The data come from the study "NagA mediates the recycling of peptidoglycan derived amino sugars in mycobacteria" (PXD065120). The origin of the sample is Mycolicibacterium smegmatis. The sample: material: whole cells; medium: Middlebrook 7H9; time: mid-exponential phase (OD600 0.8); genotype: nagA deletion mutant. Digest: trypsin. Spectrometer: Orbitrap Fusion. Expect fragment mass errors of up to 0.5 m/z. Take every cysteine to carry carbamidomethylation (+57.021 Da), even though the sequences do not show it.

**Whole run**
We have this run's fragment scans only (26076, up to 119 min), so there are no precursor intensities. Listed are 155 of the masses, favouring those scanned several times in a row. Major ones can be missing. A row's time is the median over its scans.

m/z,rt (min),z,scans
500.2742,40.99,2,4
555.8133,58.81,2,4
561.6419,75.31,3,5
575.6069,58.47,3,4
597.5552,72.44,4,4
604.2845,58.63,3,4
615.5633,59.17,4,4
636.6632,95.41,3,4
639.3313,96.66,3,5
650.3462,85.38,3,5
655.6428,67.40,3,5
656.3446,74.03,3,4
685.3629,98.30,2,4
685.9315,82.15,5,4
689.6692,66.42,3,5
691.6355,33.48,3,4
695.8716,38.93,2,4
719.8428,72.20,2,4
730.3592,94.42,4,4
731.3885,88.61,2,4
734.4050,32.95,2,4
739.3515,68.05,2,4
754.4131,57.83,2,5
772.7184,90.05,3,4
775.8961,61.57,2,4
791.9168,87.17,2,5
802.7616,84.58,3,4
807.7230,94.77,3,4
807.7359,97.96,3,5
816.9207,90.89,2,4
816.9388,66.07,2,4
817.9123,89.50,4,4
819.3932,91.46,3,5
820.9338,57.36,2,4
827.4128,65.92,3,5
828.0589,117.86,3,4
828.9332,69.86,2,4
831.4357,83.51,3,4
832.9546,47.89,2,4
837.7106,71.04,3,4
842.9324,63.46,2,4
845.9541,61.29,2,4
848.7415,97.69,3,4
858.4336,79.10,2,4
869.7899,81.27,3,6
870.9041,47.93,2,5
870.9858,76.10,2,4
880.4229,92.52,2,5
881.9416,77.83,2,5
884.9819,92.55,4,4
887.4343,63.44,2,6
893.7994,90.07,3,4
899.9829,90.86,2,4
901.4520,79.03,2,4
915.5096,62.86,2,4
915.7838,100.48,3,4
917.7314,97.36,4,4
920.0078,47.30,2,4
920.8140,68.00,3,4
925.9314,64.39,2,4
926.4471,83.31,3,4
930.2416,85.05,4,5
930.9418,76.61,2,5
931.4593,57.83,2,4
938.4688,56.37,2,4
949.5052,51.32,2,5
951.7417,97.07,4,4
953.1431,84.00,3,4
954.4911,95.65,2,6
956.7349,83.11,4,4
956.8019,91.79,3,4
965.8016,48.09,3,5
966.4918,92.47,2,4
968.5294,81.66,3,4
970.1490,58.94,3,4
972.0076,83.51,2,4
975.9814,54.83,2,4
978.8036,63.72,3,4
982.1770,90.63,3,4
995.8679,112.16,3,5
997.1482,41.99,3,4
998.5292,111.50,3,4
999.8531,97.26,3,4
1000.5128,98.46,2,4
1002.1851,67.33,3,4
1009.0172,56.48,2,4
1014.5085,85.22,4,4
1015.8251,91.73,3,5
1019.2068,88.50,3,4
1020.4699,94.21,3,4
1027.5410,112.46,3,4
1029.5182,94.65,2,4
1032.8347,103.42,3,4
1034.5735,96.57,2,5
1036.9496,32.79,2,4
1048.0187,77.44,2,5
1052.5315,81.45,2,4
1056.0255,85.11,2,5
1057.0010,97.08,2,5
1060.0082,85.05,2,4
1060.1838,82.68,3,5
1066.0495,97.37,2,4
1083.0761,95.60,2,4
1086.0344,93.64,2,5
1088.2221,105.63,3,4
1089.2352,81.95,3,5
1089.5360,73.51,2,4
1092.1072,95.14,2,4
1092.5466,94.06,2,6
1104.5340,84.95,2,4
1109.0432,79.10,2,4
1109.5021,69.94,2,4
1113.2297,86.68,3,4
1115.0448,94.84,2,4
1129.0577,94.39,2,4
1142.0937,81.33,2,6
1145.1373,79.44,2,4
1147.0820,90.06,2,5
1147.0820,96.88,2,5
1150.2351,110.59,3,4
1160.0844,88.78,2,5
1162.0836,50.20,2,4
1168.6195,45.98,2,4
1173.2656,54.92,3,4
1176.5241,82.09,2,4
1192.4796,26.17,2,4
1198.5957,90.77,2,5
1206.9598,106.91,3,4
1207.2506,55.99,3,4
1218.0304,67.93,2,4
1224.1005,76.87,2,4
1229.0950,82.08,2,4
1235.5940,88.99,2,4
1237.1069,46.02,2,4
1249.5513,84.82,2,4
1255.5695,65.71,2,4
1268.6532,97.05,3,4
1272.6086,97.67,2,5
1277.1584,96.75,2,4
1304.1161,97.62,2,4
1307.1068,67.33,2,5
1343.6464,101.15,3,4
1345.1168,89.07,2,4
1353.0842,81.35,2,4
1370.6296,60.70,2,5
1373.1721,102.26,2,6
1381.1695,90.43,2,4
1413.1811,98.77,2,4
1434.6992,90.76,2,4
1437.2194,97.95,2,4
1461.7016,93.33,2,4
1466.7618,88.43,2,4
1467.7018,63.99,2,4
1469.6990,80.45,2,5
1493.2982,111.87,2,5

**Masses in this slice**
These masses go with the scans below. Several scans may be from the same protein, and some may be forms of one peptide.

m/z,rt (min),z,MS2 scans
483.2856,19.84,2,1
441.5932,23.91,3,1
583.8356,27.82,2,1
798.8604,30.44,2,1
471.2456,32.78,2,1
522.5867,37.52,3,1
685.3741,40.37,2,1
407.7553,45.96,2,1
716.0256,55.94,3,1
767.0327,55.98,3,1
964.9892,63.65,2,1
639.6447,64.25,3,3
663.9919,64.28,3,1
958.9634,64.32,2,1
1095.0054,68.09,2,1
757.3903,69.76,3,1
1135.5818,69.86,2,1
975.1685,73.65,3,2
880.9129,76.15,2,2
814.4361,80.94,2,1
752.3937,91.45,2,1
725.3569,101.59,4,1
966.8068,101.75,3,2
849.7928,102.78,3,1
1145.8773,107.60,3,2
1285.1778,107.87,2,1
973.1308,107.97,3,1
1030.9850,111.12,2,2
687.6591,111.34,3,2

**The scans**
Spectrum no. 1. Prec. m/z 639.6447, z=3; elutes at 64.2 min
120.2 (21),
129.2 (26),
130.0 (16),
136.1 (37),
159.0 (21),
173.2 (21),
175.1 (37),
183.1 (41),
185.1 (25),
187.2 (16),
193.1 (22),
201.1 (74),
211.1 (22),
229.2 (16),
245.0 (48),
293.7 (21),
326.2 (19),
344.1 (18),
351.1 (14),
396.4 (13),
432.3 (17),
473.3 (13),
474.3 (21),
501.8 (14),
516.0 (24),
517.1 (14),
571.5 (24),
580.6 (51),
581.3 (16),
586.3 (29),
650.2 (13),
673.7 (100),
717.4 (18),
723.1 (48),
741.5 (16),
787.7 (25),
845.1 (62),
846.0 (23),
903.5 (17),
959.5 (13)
Likeliest peptide: EVDEVADESLEDLAARR
Estimated confidence: 0.99
From: dUTPase (MSMEI_5183, I7G7C4)
Peak labels:
175.1: y1
201.1: a2
211.1: b2-H2O
229.2: b2
293.7: y5++
326.2: b3-H2O
344.1: b3
473.3: y4
516.0: y9++
571.5: y10-H2O++
580.6: y10++
586.3: y5
673.7: y12++
723.1: y13++ or b13++
787.7: y14++
845.1: y15++

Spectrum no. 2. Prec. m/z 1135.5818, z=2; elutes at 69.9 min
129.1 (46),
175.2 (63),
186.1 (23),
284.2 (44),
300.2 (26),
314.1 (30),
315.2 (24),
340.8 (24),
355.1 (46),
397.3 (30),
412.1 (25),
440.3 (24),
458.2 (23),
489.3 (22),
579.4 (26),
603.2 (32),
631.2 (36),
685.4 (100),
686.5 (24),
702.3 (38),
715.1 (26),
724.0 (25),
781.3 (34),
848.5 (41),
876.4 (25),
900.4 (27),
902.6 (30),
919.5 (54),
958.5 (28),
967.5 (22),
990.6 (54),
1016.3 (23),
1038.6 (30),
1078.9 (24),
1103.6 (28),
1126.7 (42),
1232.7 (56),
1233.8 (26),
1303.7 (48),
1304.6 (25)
Likeliest peptide: APADLYAAGHAELAAYPSVQVR
Estimated confidence: 0.99
From: Methyltransferase type 11 (MSMEI_4202, I7GD84)
Peak labels:
175.2: y1
355.1: b4
440.3: a5
631.2: b6
685.4: y6
686.5: y6 iso1
702.3: b7
848.5: y7
919.5: y8
958.5: y18++
967.5: b10
990.6: y9
1016.3: y19++
1038.6: b11
1103.6: y10
1126.7: precursor-H2O++
1232.7: y11
1233.8: y11 iso1
1303.7: y12
1304.6: y12 iso1

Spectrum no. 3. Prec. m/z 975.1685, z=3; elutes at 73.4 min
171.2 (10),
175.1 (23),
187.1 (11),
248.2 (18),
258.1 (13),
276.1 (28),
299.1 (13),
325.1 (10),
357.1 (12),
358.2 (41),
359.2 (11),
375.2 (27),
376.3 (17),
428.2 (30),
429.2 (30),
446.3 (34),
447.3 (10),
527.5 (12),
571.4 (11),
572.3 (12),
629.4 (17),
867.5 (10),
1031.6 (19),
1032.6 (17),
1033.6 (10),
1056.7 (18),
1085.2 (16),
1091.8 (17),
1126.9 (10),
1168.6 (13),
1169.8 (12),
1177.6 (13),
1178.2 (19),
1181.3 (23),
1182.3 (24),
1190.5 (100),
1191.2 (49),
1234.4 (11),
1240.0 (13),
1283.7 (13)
Likeliest peptide: QFVAVPLGSGATVEGQVTGEETHGGVQLR
Estimated confidence: 0.90
From: Integral membrane protein (MSMEI_6600, I7GG50)
Peak labels:
175.1: y1
248.2: a2
258.1: b2-H2O or y4++
276.1: b2
357.1: b3-H2O
358.2: b3-NH3
359.2: b3-NH3 iso1
375.2: b3
428.2: b4-H2O
429.2: b4-NH3
446.3: b4
447.3: b4 iso1
572.3: y5
629.4: y6
867.5: y8
1056.7: y21++
1085.2: y22++
1181.3: y24-H2O++
1190.5: y24++
1240.0: y25++
1283.7: y12

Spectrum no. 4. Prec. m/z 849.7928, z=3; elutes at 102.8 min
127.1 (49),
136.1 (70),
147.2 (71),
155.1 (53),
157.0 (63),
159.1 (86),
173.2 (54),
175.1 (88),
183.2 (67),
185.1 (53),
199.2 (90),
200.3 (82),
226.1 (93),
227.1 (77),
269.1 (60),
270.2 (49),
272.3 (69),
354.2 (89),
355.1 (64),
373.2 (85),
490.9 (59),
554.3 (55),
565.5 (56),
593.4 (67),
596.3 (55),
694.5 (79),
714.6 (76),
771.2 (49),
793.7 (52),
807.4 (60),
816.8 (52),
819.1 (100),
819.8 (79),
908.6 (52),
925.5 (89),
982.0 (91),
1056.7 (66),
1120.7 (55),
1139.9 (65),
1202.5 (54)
Likeliest peptide: LRLPIPEVTTPQM[Oxidation]FTYQLLDR
Estimated confidence: 0.90
From: Phosphate acetyltransferase (pta, I7FWZ7)
Peak labels:
136.1: Y immonium
175.1: y1
593.4: b5
714.6: y11++
807.4: y6
908.6: y7
1120.7: b10 or b19-H2O++
1139.9: y19++
1202.5: y9

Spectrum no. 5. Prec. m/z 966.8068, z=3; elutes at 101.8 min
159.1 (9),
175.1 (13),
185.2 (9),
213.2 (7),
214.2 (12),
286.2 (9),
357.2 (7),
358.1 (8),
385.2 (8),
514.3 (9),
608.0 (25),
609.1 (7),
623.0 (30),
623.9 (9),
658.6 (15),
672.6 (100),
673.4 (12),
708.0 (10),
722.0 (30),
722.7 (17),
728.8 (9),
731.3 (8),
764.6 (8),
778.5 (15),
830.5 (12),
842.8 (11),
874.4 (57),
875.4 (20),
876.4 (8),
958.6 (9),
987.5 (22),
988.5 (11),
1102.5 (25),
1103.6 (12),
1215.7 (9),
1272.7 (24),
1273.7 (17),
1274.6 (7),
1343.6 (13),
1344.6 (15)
Likeliest peptide: VPHDHPFPSAEEVLAGLDLPASEWER
Estimated confidence: 0.90
From: Methyltransferase type 11 (MSMEI_4202, I7GD84)
Peak labels:
159.1: W immonium
175.1: y1
286.2: y2-H2O
608.0: b11++
672.6: b12++ or y12++
708.0: b20+++
722.0: b13++
728.8: y13++
778.5: b14++ or y14++
830.5: b7
842.8: b16++ or y15++
874.4: y7
875.4: y7 iso1
987.5: y8
988.5: y8 iso1
1102.5: y9
1103.6: y9 iso1
1215.7: y10
1272.7: y11
1273.7: y11 iso1
1343.6: b12 or y12

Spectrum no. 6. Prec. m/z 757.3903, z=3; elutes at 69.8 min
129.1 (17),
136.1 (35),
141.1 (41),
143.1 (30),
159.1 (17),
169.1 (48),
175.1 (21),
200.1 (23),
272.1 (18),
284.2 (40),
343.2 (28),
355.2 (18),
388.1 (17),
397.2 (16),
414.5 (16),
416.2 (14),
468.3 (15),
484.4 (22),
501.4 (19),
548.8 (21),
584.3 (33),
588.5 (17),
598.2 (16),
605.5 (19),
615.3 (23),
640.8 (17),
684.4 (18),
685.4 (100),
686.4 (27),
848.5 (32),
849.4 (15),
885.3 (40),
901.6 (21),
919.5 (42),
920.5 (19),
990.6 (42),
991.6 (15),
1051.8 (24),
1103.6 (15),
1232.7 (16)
Same neutral mass as scan 2, at another charge and at about the same time. The peaks in common include scan 2's b4, y1, y6, y7, y8, y9, y10 and y11.
Likeliest peptide: APADLYAAGHAELAAYPSVQVR
Estimated confidence: 0.99
From: Methyltransferase type 11 (MSMEI_4202, I7GD84)
Peak labels:
136.1: Y immonium
141.1: a2
169.1: b2
175.1: y1
343.2: y6++
355.2: b4
468.3: b5
484.4: b10++
501.4: y4
584.3: b12++
588.5: y5
640.8: b13++
684.4: b7-H2O
685.4: y6
686.4: y6 iso1
848.5: y7
849.4: y7 iso1
885.3: b18++
919.5: y8
920.5: y8 iso1
990.6: y9
991.6: y9 iso1
1051.8: y20++
1103.6: y10
1232.7: y11

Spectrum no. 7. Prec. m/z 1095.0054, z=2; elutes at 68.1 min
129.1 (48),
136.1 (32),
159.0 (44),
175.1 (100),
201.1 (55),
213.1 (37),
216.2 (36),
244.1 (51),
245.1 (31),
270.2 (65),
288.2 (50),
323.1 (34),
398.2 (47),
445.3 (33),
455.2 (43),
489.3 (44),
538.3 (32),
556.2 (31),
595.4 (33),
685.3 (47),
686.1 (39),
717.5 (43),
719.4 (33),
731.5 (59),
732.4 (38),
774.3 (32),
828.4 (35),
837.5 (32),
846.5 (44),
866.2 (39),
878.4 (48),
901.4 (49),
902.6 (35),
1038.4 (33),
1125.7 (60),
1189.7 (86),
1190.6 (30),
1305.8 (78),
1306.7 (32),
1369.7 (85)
Likeliest peptide: EATGPDGQPM[Oxidation]PM[Oxidation]VDNVMVLR
Estimated confidence: 0.90
From: Methyltransferase type 11 (MSMEI_4202, I7GD84)
Peak labels:
175.1: y1
201.1: b2
270.2: y2-H2O
288.2: y2
595.4: y10++
717.5: y12++
731.5: y6
846.5: y7
1189.7: y10
1190.6: y10 iso1

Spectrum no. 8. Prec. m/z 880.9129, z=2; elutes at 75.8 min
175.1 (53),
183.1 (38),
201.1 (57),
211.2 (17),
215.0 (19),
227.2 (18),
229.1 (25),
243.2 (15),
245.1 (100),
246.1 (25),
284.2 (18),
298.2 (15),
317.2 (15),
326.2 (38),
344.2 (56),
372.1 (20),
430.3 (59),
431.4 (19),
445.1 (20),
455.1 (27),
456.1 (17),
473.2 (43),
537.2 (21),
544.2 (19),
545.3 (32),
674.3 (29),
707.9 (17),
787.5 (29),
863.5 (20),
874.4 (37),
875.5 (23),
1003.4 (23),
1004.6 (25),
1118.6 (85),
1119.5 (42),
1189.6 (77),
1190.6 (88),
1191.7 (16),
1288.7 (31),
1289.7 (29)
Against scan 1, the neutral mass is about 156.10 Da lighter. Shared peaks include that scan's b2, b3 and y1. Moved by the same mass: scan 1's y4 to 317.2 (y3 here), y5 to 430.3 (y4 here).
Likeliest peptide: EVDEVADESLEDLAAR
Estimated confidence: 0.99
From: dUTPase (MSMEI_5183, I7G7C4)
Peak labels:
175.1: y1
201.1: a2
211.2: b2-H2O
229.1: b2
317.2: y3
326.2: b3-H2O
344.2: b3
430.3: y4
431.4: y4 iso1
455.1: b4-H2O
473.2: b4
544.2: a5
545.3: y5
674.3: y6
787.5: y7
874.4: y8
875.5: y8 iso1
1003.4: y9
1118.6: y10
1119.5: y10 iso1
1189.6: y11
1288.7: y12
1289.7: y12 iso1

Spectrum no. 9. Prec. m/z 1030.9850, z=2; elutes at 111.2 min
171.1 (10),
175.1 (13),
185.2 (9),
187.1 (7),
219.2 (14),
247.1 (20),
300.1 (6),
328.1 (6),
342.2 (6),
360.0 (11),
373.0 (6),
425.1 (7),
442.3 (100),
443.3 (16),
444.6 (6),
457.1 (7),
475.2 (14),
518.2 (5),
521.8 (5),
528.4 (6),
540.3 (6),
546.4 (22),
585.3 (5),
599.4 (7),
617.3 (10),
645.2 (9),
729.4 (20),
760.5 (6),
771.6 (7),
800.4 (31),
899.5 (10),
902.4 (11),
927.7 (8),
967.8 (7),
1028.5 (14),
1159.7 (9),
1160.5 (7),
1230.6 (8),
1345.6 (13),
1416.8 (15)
Likeliest peptide: DMLDAVADAMEVAATDPAVR
Estimated confidence: 0.99
From: Enoyl-CoA hydratase PaaB (MSMEG_5185, A0R2P3)
Peak labels:
175.1: y1
219.2: a2
247.1: b2
328.1: y3-NH3
342.2: b3-H2O
360.0: b3
425.1: y4-NH3
442.3: y4
443.3: y4 iso1
457.1: b4-H2O
475.2: b4
518.2: a5
540.3: y5-NH3
546.4: b5
617.3: a6
645.2: b6
729.4: y7
800.4: y8
899.5: y9
902.4: b9
1028.5: y10
1159.7: y11
1160.5: y11 iso1
1230.6: y12
1345.6: y13
1416.8: y14

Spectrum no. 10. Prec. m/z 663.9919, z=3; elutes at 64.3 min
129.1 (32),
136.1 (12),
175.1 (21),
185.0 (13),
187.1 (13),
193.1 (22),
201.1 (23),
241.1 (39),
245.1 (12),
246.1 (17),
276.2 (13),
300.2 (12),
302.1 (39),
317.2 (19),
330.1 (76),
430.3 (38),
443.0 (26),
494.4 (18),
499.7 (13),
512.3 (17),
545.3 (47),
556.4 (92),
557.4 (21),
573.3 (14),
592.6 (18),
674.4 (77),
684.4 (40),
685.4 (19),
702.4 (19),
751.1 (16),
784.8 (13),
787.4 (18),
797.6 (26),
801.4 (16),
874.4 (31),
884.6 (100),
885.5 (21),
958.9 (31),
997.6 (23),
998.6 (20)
Relative to scan 8, this peptide measures about 229.14 Da heavier. Recurring here: scan 8's y1, y3, y4, y5, y6, y7 and y8. Moved by the same mass: scan 8's b3 to 573.3 (b5 here), b4 to 702.4 (b6 here).
Likeliest peptide: TKEVDEVADESLEDLAAR
Estimated confidence: 0.99
From: dUTPase (MSMEI_5183, I7G7C4)
Peak labels:
175.1: y1
246.1: y2
300.2: y3-NH3
317.2: y3
430.3: y4
494.4: b9++
545.3: y5
573.3: b5
674.4: y6
684.4: b6-H2O
685.4: b6-H2O iso1
702.4: b6
787.4: y7
801.4: b7
874.4: y8

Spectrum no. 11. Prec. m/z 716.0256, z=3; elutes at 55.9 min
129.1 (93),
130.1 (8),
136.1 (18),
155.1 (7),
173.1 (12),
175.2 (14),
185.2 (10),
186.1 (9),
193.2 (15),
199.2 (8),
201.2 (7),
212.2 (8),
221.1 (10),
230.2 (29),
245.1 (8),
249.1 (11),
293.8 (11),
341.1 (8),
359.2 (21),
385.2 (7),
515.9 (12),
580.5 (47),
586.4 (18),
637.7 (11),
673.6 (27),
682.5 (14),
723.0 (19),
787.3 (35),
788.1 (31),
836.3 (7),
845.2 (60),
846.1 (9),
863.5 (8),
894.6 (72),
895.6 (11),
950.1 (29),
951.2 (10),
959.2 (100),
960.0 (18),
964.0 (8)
Compared with scan 1, this peptide measures about 229.14 Da heavier. The peaks in common include scan 1's y1, y5, y5++, y9++, y10++, y12++, y14++ and y15++.
Likeliest peptide: TKEVDEVADESLEDLAARR
Estimated confidence: 0.99
From: dUTPase (MSMEI_5183, I7G7C4)
Peak labels:
175.2: y1
212.2: b2-H2O
230.2: b2
293.8: y5++
341.1: b3-H2O
359.2: b3
385.2: y3-NH3
515.9: y9++
580.5: y10++
586.4: y5
637.7: y11++
673.6: y12++
682.5: y18+++
723.0: y13++
787.3: y14++
845.2: y15++
894.6: y16++
950.1: y17-H2O++
959.2: y17++

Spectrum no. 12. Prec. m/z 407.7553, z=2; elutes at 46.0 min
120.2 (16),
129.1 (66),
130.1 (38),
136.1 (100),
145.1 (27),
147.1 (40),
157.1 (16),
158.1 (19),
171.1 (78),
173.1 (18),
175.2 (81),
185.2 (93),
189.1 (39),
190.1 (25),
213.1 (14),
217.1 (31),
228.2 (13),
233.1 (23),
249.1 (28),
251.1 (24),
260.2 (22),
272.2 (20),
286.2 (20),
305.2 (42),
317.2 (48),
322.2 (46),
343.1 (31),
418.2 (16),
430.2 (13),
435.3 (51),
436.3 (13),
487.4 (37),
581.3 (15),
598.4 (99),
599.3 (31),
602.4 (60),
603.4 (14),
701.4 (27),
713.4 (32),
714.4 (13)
Likeliest peptide: LVDGLGLK
Estimated confidence: 0.99
From: Phosphate acetyltransferase (pta, I7FWZ7)
Peak labels:
129.1: y1-H2O
147.1: y1
185.2: a2
213.1: b2
260.2: y2
317.2: y3
430.2: y4
487.4: y5
602.4: y6
603.4: y6 iso1
701.4: y7

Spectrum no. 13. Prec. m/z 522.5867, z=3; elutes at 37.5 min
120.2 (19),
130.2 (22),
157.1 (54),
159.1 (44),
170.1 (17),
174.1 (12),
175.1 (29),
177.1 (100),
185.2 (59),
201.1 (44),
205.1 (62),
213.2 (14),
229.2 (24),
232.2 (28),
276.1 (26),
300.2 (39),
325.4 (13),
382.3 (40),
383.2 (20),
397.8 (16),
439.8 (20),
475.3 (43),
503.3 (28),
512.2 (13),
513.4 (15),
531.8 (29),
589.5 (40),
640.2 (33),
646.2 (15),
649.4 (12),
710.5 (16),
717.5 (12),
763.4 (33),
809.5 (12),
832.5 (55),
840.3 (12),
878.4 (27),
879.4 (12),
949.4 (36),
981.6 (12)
Likeliest peptide: GFALDLADGGHEHAR
Estimated confidence: 0.99
From: Methyltransferase type 11 (MSMEI_4202, I7GD84)
Peak labels:
120.2: F immonium
157.1: y1-H2O
175.1: y1
177.1: a2
205.1: b2
229.2: y2-NH3
276.1: b3
325.4: y5++
382.3: y7++
383.2: y3
439.8: y8++
475.3: y9++
512.2: y4
531.8: y10++
589.5: y11++
646.2: y12++
649.4: y5
763.4: y7
878.4: y8
879.4: y8 iso1
949.4: y9

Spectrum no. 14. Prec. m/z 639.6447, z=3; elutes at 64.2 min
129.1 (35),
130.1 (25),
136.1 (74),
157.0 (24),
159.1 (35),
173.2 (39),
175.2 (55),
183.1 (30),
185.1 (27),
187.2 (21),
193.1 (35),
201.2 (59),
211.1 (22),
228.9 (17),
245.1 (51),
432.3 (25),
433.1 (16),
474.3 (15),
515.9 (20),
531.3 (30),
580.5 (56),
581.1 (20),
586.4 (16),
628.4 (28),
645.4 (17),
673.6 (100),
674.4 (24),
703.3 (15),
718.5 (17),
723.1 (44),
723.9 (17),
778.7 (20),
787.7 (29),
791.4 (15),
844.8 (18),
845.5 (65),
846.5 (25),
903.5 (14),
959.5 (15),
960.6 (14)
The same precursor as scan 1 and at about the same time. Recurring here: that scan's b2, y1, y5, y9++, y10++, y12++, y14++ and y15++.
Likeliest peptide: EVDEVADESLEDLAARR
Estimated confidence: 0.99
From: dUTPase (MSMEI_5183, I7G7C4)
Peak labels:
157.0: y1-H2O
175.2: y1
201.2: a2
211.1: b2-H2O
228.9: b2
515.9: y9++
580.5: y10++
586.4: y5
673.6: y12++
723.1: y13++ or b13++
787.7: y14++
844.8: y15++

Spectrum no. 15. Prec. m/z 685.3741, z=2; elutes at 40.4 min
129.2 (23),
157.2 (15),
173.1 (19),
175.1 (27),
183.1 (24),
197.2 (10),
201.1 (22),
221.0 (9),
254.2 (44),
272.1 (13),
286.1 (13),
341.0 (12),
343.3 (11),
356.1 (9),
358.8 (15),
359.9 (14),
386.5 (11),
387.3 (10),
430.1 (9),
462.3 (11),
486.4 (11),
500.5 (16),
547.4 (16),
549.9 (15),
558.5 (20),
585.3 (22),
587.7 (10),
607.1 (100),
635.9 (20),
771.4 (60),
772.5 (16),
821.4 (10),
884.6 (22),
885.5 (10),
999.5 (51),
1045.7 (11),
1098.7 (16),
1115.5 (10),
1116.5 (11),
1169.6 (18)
Likeliest peptide: VTAVDISHTALSR
Estimated confidence: 0.99
From: Methyltransferase type 11 (MSMEI_4202, I7GD84)
Peak labels:
157.2: y1-H2O
173.1: a2
175.1: y1
183.1: b2-H2O
201.1: b2
254.2: b3-H2O
272.1: b3
386.5: y7++
486.4: b5
500.5: y9++
547.4: y5
549.9: y10++
585.3: y11++
635.9: y12++
771.4: y7
772.5: y7 iso1
884.6: y8
885.5: y8 iso1
999.5: y9
1098.7: y10
1169.6: y11

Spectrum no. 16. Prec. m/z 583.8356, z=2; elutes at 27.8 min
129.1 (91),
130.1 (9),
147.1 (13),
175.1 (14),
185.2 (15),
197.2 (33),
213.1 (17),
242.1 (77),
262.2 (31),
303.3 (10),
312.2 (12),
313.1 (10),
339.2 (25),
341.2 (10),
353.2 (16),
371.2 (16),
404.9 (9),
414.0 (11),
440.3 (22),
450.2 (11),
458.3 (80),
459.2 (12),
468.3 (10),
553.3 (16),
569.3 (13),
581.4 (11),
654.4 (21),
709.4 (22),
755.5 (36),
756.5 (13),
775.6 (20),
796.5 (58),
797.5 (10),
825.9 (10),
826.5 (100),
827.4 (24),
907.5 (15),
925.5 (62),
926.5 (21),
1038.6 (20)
Likeliest peptide: GALVATTLHQR
Estimated confidence: 0.99
From: Methyltransferase type 11 (MSMEI_4202, I7GD84)
Peak labels:
129.1: b2
175.1: y1
242.1: b3
303.3: y2
341.2: b4
404.9: y7-H2O++
414.0: y7++
440.3: y3
553.3: y4
654.4: y5
709.4: b8-H2O
755.5: y6
756.5: y6 iso1
826.5: y7
827.4: y7 iso1
907.5: y8-H2O
925.5: y8
926.5: y8 iso1
1038.6: y9

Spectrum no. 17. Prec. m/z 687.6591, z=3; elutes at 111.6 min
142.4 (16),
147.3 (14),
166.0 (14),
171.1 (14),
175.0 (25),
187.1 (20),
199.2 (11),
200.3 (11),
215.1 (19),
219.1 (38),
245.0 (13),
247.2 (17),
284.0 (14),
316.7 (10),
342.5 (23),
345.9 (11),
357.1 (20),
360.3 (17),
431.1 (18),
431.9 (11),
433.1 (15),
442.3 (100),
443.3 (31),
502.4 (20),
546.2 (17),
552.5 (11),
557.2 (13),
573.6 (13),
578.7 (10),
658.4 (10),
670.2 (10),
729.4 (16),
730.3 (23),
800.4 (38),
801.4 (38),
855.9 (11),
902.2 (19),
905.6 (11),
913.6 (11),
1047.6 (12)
Same neutral mass as scan 9, in a different charge state and at about the same time. The peaks in common include scan 9's b2, b3, b5, y1, y4, y7 and y8.
Likeliest peptide: DMLDAVADAMEVAATDPAVR
Estimated confidence: 0.99
From: Enoyl-CoA hydratase PaaB (MSMEG_5185, A0R2P3)
Peak labels:
175.0: y1
219.1: a2
247.2: b2
360.3: b3
442.3: y4
443.3: y4 iso1
546.2: b5
557.2: y5
658.4: y6
729.4: y7
800.4: y8
801.4: b16-H2O++

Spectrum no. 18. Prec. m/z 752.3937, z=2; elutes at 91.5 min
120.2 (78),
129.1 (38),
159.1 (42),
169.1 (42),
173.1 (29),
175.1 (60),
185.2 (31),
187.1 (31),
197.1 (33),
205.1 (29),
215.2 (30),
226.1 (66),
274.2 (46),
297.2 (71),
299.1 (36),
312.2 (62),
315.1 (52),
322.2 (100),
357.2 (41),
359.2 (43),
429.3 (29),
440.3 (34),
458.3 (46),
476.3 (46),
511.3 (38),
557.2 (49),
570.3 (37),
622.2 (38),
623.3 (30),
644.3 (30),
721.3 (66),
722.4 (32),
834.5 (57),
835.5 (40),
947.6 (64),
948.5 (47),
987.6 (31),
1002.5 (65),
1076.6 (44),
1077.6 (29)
Likeliest peptide: EGQLELLVANDFR
Estimated confidence: 0.99
From: Enoyl-CoA hydratase PaaB (MSMEG_5185, A0R2P3)
Peak labels:
120.2: F immonium
159.1: a2
169.1: b2-H2O
175.1: y1
187.1: b2
297.2: b3-H2O
315.1: b3
322.2: y2
557.2: b5
622.2: y5
721.3: y6
722.4: y6 iso1
834.5: y7
835.5: y7 iso1
947.6: y8
948.5: y8 iso1
1076.6: y9
1077.6: y9 iso1

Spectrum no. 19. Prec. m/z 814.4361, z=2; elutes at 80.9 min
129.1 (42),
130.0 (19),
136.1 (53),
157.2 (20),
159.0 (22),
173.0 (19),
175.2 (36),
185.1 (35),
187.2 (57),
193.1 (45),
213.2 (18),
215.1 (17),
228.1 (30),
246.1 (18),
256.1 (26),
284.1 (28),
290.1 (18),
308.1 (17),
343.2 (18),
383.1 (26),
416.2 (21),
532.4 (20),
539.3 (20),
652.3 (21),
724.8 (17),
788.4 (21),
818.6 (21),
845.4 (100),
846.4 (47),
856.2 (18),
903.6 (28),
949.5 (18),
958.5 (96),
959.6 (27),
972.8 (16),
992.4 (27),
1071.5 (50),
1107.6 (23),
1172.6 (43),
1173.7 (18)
Likeliest peptide: GVADLTILGEENQIR
Estimated confidence: 0.99
From: Phosphate acetyltransferase (pta, I7FWZ7)
Peak labels:
129.1: a2
157.2: b2
175.2: y1
228.1: b3
343.2: b4
416.2: y3
539.3: b6-H2O
652.3: b7-H2O
788.4: y6
845.4: y7
846.4: y7 iso1
958.5: y8
959.6: y8 iso1
1071.5: y9
1172.6: y10
1173.7: y10 iso1

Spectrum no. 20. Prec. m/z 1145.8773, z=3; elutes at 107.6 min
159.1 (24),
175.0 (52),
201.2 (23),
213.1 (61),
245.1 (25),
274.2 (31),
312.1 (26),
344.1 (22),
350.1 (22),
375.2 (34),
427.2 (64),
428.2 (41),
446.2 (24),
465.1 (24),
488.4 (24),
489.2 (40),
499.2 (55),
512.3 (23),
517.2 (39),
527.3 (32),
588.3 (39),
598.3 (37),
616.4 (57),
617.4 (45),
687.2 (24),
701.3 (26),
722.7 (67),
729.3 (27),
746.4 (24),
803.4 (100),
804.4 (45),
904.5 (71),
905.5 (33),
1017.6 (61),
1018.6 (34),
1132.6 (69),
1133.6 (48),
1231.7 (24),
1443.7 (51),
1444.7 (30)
Likeliest peptide: ASADTAVIDEDEVVDSFDLPDVDLTGEELTVR
Estimated confidence: 0.99
From: dUTPase (MSMEI_5183, I7G7C4)
Peak labels:
159.1: b2
175.0: y1
245.1: y4++
274.2: y2
375.2: y3
446.2: b5
488.4: y4
499.2: b6-H2O
517.2: b6
616.4: b7 or y11++
617.4: y5
701.3: a8
729.3: b8
746.4: y6
803.4: y7
804.4: y7 iso1
904.5: y8
905.5: y8 iso1
1017.6: y9
1018.6: y9 iso1
1132.6: y10
1133.6: y10 iso1
1231.7: y11
1443.7: y13
1444.7: y13 iso1

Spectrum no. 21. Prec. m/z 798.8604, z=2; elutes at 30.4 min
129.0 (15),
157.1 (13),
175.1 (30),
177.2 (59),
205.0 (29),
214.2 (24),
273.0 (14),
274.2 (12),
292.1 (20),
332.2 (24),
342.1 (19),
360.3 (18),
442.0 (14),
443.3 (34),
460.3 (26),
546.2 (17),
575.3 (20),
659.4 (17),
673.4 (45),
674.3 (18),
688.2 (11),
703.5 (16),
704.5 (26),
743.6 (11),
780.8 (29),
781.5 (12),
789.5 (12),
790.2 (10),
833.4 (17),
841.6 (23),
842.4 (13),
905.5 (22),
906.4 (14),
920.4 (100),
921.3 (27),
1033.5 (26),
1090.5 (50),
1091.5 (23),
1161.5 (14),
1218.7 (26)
Likeliest peptide: GFSSGAGISEEDQNAK
Estimated confidence: 0.99
From: Enoyl-CoA hydratase PaaB (MSMEG_5185, A0R2P3)
Peak labels:
177.2: a2
205.0: b2
292.1: b3
332.2: y3
443.3: y4-NH3
460.3: y4
546.2: b7-H2O
575.3: y5
659.4: b8-H2O
704.5: y6
790.2: precursor-H2O++
833.4: y7
920.4: y8
921.3: y8 iso1
1033.5: y9
1090.5: y10
1091.5: y10 iso1
1161.5: y11
1218.7: y12

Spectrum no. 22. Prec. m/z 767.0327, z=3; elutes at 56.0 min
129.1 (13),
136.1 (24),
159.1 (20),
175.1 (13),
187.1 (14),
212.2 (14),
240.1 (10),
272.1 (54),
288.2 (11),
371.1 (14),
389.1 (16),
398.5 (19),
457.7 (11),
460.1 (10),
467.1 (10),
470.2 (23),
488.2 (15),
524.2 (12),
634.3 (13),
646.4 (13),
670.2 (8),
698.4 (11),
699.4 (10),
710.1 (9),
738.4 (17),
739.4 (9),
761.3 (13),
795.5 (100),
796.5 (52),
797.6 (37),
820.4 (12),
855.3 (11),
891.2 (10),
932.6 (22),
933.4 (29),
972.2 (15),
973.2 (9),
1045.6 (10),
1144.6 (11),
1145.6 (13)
Likeliest peptide: QEVYADSRPLTDYDETGALR
Estimated confidence: 0.90
From: Integral membrane protein (MSMEI_6600, I7GG50)
Peak labels:
136.1: Y immonium
175.1: y1
240.1: b2-H2O
288.2: y2
646.4: y6
855.3: y15++
933.4: b16-H2O++
972.2: y17++

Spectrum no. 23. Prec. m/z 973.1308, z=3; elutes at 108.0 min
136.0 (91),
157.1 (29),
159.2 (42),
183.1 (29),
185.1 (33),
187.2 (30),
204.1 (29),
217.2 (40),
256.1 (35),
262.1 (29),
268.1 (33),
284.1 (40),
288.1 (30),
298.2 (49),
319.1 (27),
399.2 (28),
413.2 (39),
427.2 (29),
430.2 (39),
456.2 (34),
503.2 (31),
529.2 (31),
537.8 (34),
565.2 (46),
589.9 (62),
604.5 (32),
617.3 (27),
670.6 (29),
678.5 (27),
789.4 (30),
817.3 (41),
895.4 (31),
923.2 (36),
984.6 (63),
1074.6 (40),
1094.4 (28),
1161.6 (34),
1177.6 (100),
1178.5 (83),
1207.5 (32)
Likeliest peptide: LTATDAYDWGLISAVYPADEFDAAVDK
Estimated confidence: 0.60
From: Enoyl-CoA hydratase PaaB (MSMEG_5185, A0R2P3), if the peptide is right
Peak labels:
136.0: Y immonium
159.2: W immonium
187.2: a2
262.1: y2
268.1: b3-H2O
503.2: y5
670.6: y12++
789.4: b15++
1094.4: b10
1177.6: y11
1178.5: y11 iso1
1207.5: b11

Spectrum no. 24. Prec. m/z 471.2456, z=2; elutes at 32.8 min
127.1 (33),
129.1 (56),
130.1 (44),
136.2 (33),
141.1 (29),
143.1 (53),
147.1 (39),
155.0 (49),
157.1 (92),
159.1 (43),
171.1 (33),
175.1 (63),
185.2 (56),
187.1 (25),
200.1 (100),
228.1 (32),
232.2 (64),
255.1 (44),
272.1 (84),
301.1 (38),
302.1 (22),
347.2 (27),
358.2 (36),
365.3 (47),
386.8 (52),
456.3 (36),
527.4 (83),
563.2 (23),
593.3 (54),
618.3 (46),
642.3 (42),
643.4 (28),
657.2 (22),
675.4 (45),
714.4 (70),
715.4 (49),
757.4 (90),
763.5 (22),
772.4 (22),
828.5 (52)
Likeliest peptide: NIAYAAYR
Estimated confidence: 0.45
From: 4-alpha-glucanotransferase (MSMEI_3586, I7GBV8), if the peptide is right
Peak labels:
136.2: Y immonium
157.1: y1-H2O
175.1: y1
200.1: a2
228.1: b2
714.4: y6

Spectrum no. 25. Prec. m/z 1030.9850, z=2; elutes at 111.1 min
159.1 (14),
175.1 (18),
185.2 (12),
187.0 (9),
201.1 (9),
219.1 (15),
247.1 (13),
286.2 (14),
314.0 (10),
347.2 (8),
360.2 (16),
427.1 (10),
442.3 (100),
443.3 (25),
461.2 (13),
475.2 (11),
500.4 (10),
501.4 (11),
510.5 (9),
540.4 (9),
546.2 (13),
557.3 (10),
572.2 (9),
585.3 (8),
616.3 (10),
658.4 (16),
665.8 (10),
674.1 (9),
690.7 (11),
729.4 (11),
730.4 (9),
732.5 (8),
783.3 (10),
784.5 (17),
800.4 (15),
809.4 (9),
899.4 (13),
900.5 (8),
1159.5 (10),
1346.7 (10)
The same precursor as scan 9 and at about the same time. Shared peaks include scan 9's b4, b5, y1, y4, y7, y8, y9 and y11.
Likeliest peptide: DMLDAVADAMEVAATDPAVR
Estimated confidence: 0.99
From: Enoyl-CoA hydratase PaaB (MSMEG_5185, A0R2P3)
Peak labels:
175.1: y1
219.1: a2
247.1: b2
360.2: b3
442.3: y4
443.3: y4 iso1
475.2: b4
546.2: b5
557.3: y5
616.3: y12++
658.4: y6
729.4: y7
783.3: y8-NH3
800.4: y8
899.4: y9
900.5: y9 iso1
1159.5: y11

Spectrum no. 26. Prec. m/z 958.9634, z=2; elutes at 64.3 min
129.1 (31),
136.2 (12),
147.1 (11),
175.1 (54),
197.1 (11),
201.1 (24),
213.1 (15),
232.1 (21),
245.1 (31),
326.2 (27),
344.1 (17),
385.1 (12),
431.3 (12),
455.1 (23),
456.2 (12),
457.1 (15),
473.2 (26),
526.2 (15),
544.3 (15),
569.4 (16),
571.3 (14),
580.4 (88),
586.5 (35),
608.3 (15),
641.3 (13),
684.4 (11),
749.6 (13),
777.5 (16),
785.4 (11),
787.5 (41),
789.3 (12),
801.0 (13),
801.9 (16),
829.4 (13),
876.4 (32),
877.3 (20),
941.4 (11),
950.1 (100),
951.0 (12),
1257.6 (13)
Same neutral mass as scan 1, at another charge and at about the same time. Shared peaks include scan 1's b3, y1, y5, y10++ and y14++.
Likeliest peptide: EVDEVADESLEDLAARR
Estimated confidence: 0.90
From: dUTPase (MSMEI_5183, I7G7C4)
Peak labels:
175.1: y1
201.1: a2
326.2: b3-H2O
344.1: b3
455.1: b4-H2O
473.2: b4
544.3: a5
569.4: y5-NH3
571.3: y10-H2O++
580.4: y10++
586.5: y5
684.4: y6-NH3
787.5: y14++
950.1: precursor-H2O++
1257.6: y11-NH3

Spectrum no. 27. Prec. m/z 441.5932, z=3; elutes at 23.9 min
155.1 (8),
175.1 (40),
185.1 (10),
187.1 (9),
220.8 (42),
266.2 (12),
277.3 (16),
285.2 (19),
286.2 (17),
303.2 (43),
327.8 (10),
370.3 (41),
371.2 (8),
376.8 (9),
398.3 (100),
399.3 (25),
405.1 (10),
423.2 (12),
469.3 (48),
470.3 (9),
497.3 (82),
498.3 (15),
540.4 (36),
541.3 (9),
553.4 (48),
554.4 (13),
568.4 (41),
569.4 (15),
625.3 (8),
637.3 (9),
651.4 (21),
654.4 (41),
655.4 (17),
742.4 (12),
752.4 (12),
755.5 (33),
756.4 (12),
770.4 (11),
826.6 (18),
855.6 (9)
Relative to scan 16, the neutral mass is about 156.10 Da heavier. Shared peaks include scan 16's y1, y2, y4, y5, y6 and y7. Moved by the same mass: scan 16's b3 to 398.3 (b4 here), b4 to 497.3 (b5 here).
Likeliest peptide: RGALVATTLHQR
Estimated confidence: 0.99
From: Methyltransferase type 11 (MSMEI_4202, I7GD84)
Peak labels:
175.1: y1
220.8: y3++
277.3: y4++
285.2: b3 or y2-H2O
303.2: y2
327.8: y5++
376.8: b8-H2O++
398.3: b4
399.3: b4 iso1
423.2: y3-NH3
497.3: b5
498.3: b5 iso1
553.4: y4
554.4: y4 iso1
568.4: b6
569.4: b6 iso1
651.4: b7-H2O
654.4: y5
655.4: y5 iso1
752.4: b8-H2O
755.5: y6
756.4: y6 iso1
770.4: b8
826.6: y7

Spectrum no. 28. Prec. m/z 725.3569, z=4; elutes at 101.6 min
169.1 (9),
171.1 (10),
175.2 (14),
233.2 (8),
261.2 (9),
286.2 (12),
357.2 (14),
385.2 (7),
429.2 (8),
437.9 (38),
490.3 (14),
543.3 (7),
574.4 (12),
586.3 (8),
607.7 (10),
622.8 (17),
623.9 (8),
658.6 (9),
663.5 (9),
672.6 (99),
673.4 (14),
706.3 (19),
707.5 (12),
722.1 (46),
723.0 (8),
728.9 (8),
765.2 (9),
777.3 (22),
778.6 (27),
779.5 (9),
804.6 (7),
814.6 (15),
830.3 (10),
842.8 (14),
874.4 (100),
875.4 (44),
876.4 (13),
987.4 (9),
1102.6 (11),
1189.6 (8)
Same neutral mass as scan 5, in a different charge state and at about the same time. The peaks in common include that scan's b7, b13++, y1, y7, y8, y9 and y13++.
Likeliest peptide: VPHDHPFPSAEEVLAGLDLPASEWER
Estimated confidence: 0.99
From: Methyltransferase type 11 (MSMEI_4202, I7GD84)
Peak labels:
169.1: a2
175.2: y1
286.2: y2-H2O
437.9: y7++
490.3: y3
586.3: b5
672.6: b12++ or y12++
706.3: y5
722.1: b13++
728.9: y13++
777.3: y6
778.6: y14++ or b14++
830.3: b7
842.8: b16++ or y15++
874.4: y7
875.4: y7 iso1
987.4: y8
1102.6: y9

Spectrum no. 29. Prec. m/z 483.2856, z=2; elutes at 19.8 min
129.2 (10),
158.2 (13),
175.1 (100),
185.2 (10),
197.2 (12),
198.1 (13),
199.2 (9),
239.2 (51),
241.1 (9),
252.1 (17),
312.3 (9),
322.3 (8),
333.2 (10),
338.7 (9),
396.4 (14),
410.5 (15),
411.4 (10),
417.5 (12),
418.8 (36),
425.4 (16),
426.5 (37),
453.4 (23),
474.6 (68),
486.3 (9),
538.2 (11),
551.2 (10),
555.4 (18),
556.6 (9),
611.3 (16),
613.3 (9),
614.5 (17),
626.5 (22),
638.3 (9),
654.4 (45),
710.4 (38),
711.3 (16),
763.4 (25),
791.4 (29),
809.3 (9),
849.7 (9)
Likeliest peptide: VRVEAVHR
Estimated confidence: 0.99
From: Methyltransferase type 11 (MSMEI_4202, I7GD84)
Peak labels:
175.1: y1
239.2: b2-NH3
312.3: y2
396.4: b7++
474.6: precursor-H2O++
538.2: b5-NH3
555.4: b5
611.3: y5
626.5: a6
654.4: b6
710.4: y6
711.3: y6 iso1
791.4: b7

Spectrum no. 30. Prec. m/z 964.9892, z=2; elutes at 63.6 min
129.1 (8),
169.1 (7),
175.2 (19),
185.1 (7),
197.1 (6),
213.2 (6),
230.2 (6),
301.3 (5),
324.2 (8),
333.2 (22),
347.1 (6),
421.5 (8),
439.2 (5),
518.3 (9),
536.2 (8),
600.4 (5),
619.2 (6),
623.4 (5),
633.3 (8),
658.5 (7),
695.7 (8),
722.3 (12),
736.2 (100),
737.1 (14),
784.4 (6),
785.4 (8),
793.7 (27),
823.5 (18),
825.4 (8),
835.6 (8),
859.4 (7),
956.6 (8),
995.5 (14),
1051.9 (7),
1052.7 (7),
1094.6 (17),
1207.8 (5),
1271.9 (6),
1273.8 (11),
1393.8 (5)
Likeliest peptide: LVAHDGELVAVEFTDGTR
Estimated confidence: 0.99
From: Methyltransferase type 11 (MSMEI_4202, I7GD84)
Peak labels:
175.2: y1
185.1: a2
213.2: b2
333.2: y3
518.3: b5-H2O
536.2: b5
722.3: b7
823.5: y15++
825.4: y7
835.6: b8
995.5: y9
1094.6: y10
1207.8: y11
1393.8: y13

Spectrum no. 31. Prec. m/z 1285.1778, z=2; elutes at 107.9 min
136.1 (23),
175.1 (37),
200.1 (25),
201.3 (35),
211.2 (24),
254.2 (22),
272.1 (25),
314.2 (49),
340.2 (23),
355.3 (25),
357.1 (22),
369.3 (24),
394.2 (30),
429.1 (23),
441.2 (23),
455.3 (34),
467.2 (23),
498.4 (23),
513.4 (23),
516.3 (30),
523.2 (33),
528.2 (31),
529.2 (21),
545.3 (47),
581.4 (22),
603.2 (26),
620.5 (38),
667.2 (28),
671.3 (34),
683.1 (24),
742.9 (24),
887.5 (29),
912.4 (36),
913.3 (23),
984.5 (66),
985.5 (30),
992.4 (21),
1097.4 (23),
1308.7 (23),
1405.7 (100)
Likeliest peptide: TVLLAAGM[Oxidation]DYLPPNIPGLGELWGR
Estimated confidence: 0.90
From: Methyltransferase type 11 (MSMEI_4202, I7GD84)
Peak labels:
136.1: Y immonium
175.1: y1
201.3: b2
314.2: b3
498.4: b5
513.4: y4-H2O
887.5: y8
984.5: y9
985.5: y9 iso1
1308.7: y12
1405.7: y13

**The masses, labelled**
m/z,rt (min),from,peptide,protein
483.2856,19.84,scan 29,VRVEAVHR,Methyltransferase type 11 (I7GD84)
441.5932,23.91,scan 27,RGALVATTLHQR,Methyltransferase type 11 (I7GD84)
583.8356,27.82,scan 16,GALVATTLHQR,Methyltransferase type 11 (I7GD84)
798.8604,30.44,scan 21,GFSSGAGISEEDQNAK,Enoyl-CoA hydratase PaaB (A0R2P3)
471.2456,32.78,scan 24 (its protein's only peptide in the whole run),NIAYAAYR (only a guess),"4-alpha-glucanotransferase (I7GBV8), if the peptide is right (rests on one peptide)"
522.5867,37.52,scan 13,GFALDLADGGHEHAR,Methyltransferase type 11 (I7GD84)
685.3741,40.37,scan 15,VTAVDISHTALSR,Methyltransferase type 11 (I7GD84)
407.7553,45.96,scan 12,LVDGLGLK,pta
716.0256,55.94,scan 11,TKEVDEVADESLEDLAARR,dUTPase (I7G7C4)
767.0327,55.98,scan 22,QEVYADSRPLTDYDETGALR,Integral membrane protein (I7GG50)
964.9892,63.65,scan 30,LVAHDGELVAVEFTDGTR,Methyltransferase type 11 (I7GD84)
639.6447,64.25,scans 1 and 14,EVDEVADESLEDLAARR,dUTPase (I7G7C4)
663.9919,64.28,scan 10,TKEVDEVADESLEDLAAR,dUTPase (I7G7C4)
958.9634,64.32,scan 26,EVDEVADESLEDLAARR,dUTPase (I7G7C4)
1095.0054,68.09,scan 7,EATGPDGQPM[Oxidation]PM[Oxidation]VDNVMVLR,Methyltransferase type 11 (I7GD84)
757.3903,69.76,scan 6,APADLYAAGHAELAAYPSVQVR,Methyltransferase type 11 (I7GD84)
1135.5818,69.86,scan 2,APADLYAAGHAELAAYPSVQVR,Methyltransferase type 11 (I7GD84)
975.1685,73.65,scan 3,QFVAVPLGSGATVEGQVTGEETHGGVQLR,Integral membrane protein (I7GG50)
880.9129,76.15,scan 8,EVDEVADESLEDLAAR,dUTPase (I7G7C4)
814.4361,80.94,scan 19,GVADLTILGEENQIR,pta
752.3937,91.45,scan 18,EGQLELLVANDFR,Enoyl-CoA hydratase PaaB (A0R2P3)
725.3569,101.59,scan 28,VPHDHPFPSAEEVLAGLDLPASEWER,Methyltransferase type 11 (I7GD84)
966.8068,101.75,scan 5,VPHDHPFPSAEEVLAGLDLPASEWER,Methyltransferase type 11 (I7GD84)
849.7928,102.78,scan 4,LRLPIPEVTTPQM[Oxidation]FTYQLLDR,pta
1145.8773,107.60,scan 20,ASADTAVIDEDEVVDSFDLPDVDLTGEELTVR,dUTPase (I7G7C4)
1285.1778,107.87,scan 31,TVLLAAGM[Oxidation]DYLPPNIPGLGELWGR,Methyltransferase type 11 (I7GD84)
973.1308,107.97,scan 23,LTATDAYDWGLISAVYPADEFDAAVDK (uncertain),"Enoyl-CoA hydratase PaaB (A0R2P3), if the peptide is right"
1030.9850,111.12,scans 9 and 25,DMLDAVADAMEVAATDPAVR,Enoyl-CoA hydratase PaaB (A0R2P3)
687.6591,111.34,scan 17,DMLDAVADAMEVAATDPAVR,Enoyl-CoA hydratase PaaB (A0R2P3)

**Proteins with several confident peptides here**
- Scans 1, 8, 10, 11, 14, 20 and 26: 5 peptides of dUTPase (MSMEI_5183, I7G7C4). These scans cover residues 12-62 of its 99 residues.
- Scans 2, 5, 6, 7, 13, 15, 16, 27, 28, 29, 30 and 31: 10 peptides of Methyltransferase type 11 (MSMEI_4202, I7GD84). These scans cover residues 57-78, 88-126, 200-217, 221-232, 372-384 and 462-515 of its 518 residues.
- Scans 3 and 22: 2 peptides of Integral membrane protein (MSMEI_6600, I7GG50). These scans cover residues 135-163 and 217-236 of its 330 residues.
- Scans 4, 12 and 19: 3 peptides of Phosphate acetyltransferase (pta, I7FWZ7). These scans cover residues 297-304, 356-376 and 405-419 of its 692 residues.
- Scans 9, 17, 18, 21 and 25: 3 peptides of Enoyl-CoA hydratase PaaB (MSMEG_5185, A0R2P3). These scans cover residues 46-65, 75-90 and 246-258 of its 275 residues. Scan 23 may belong here too.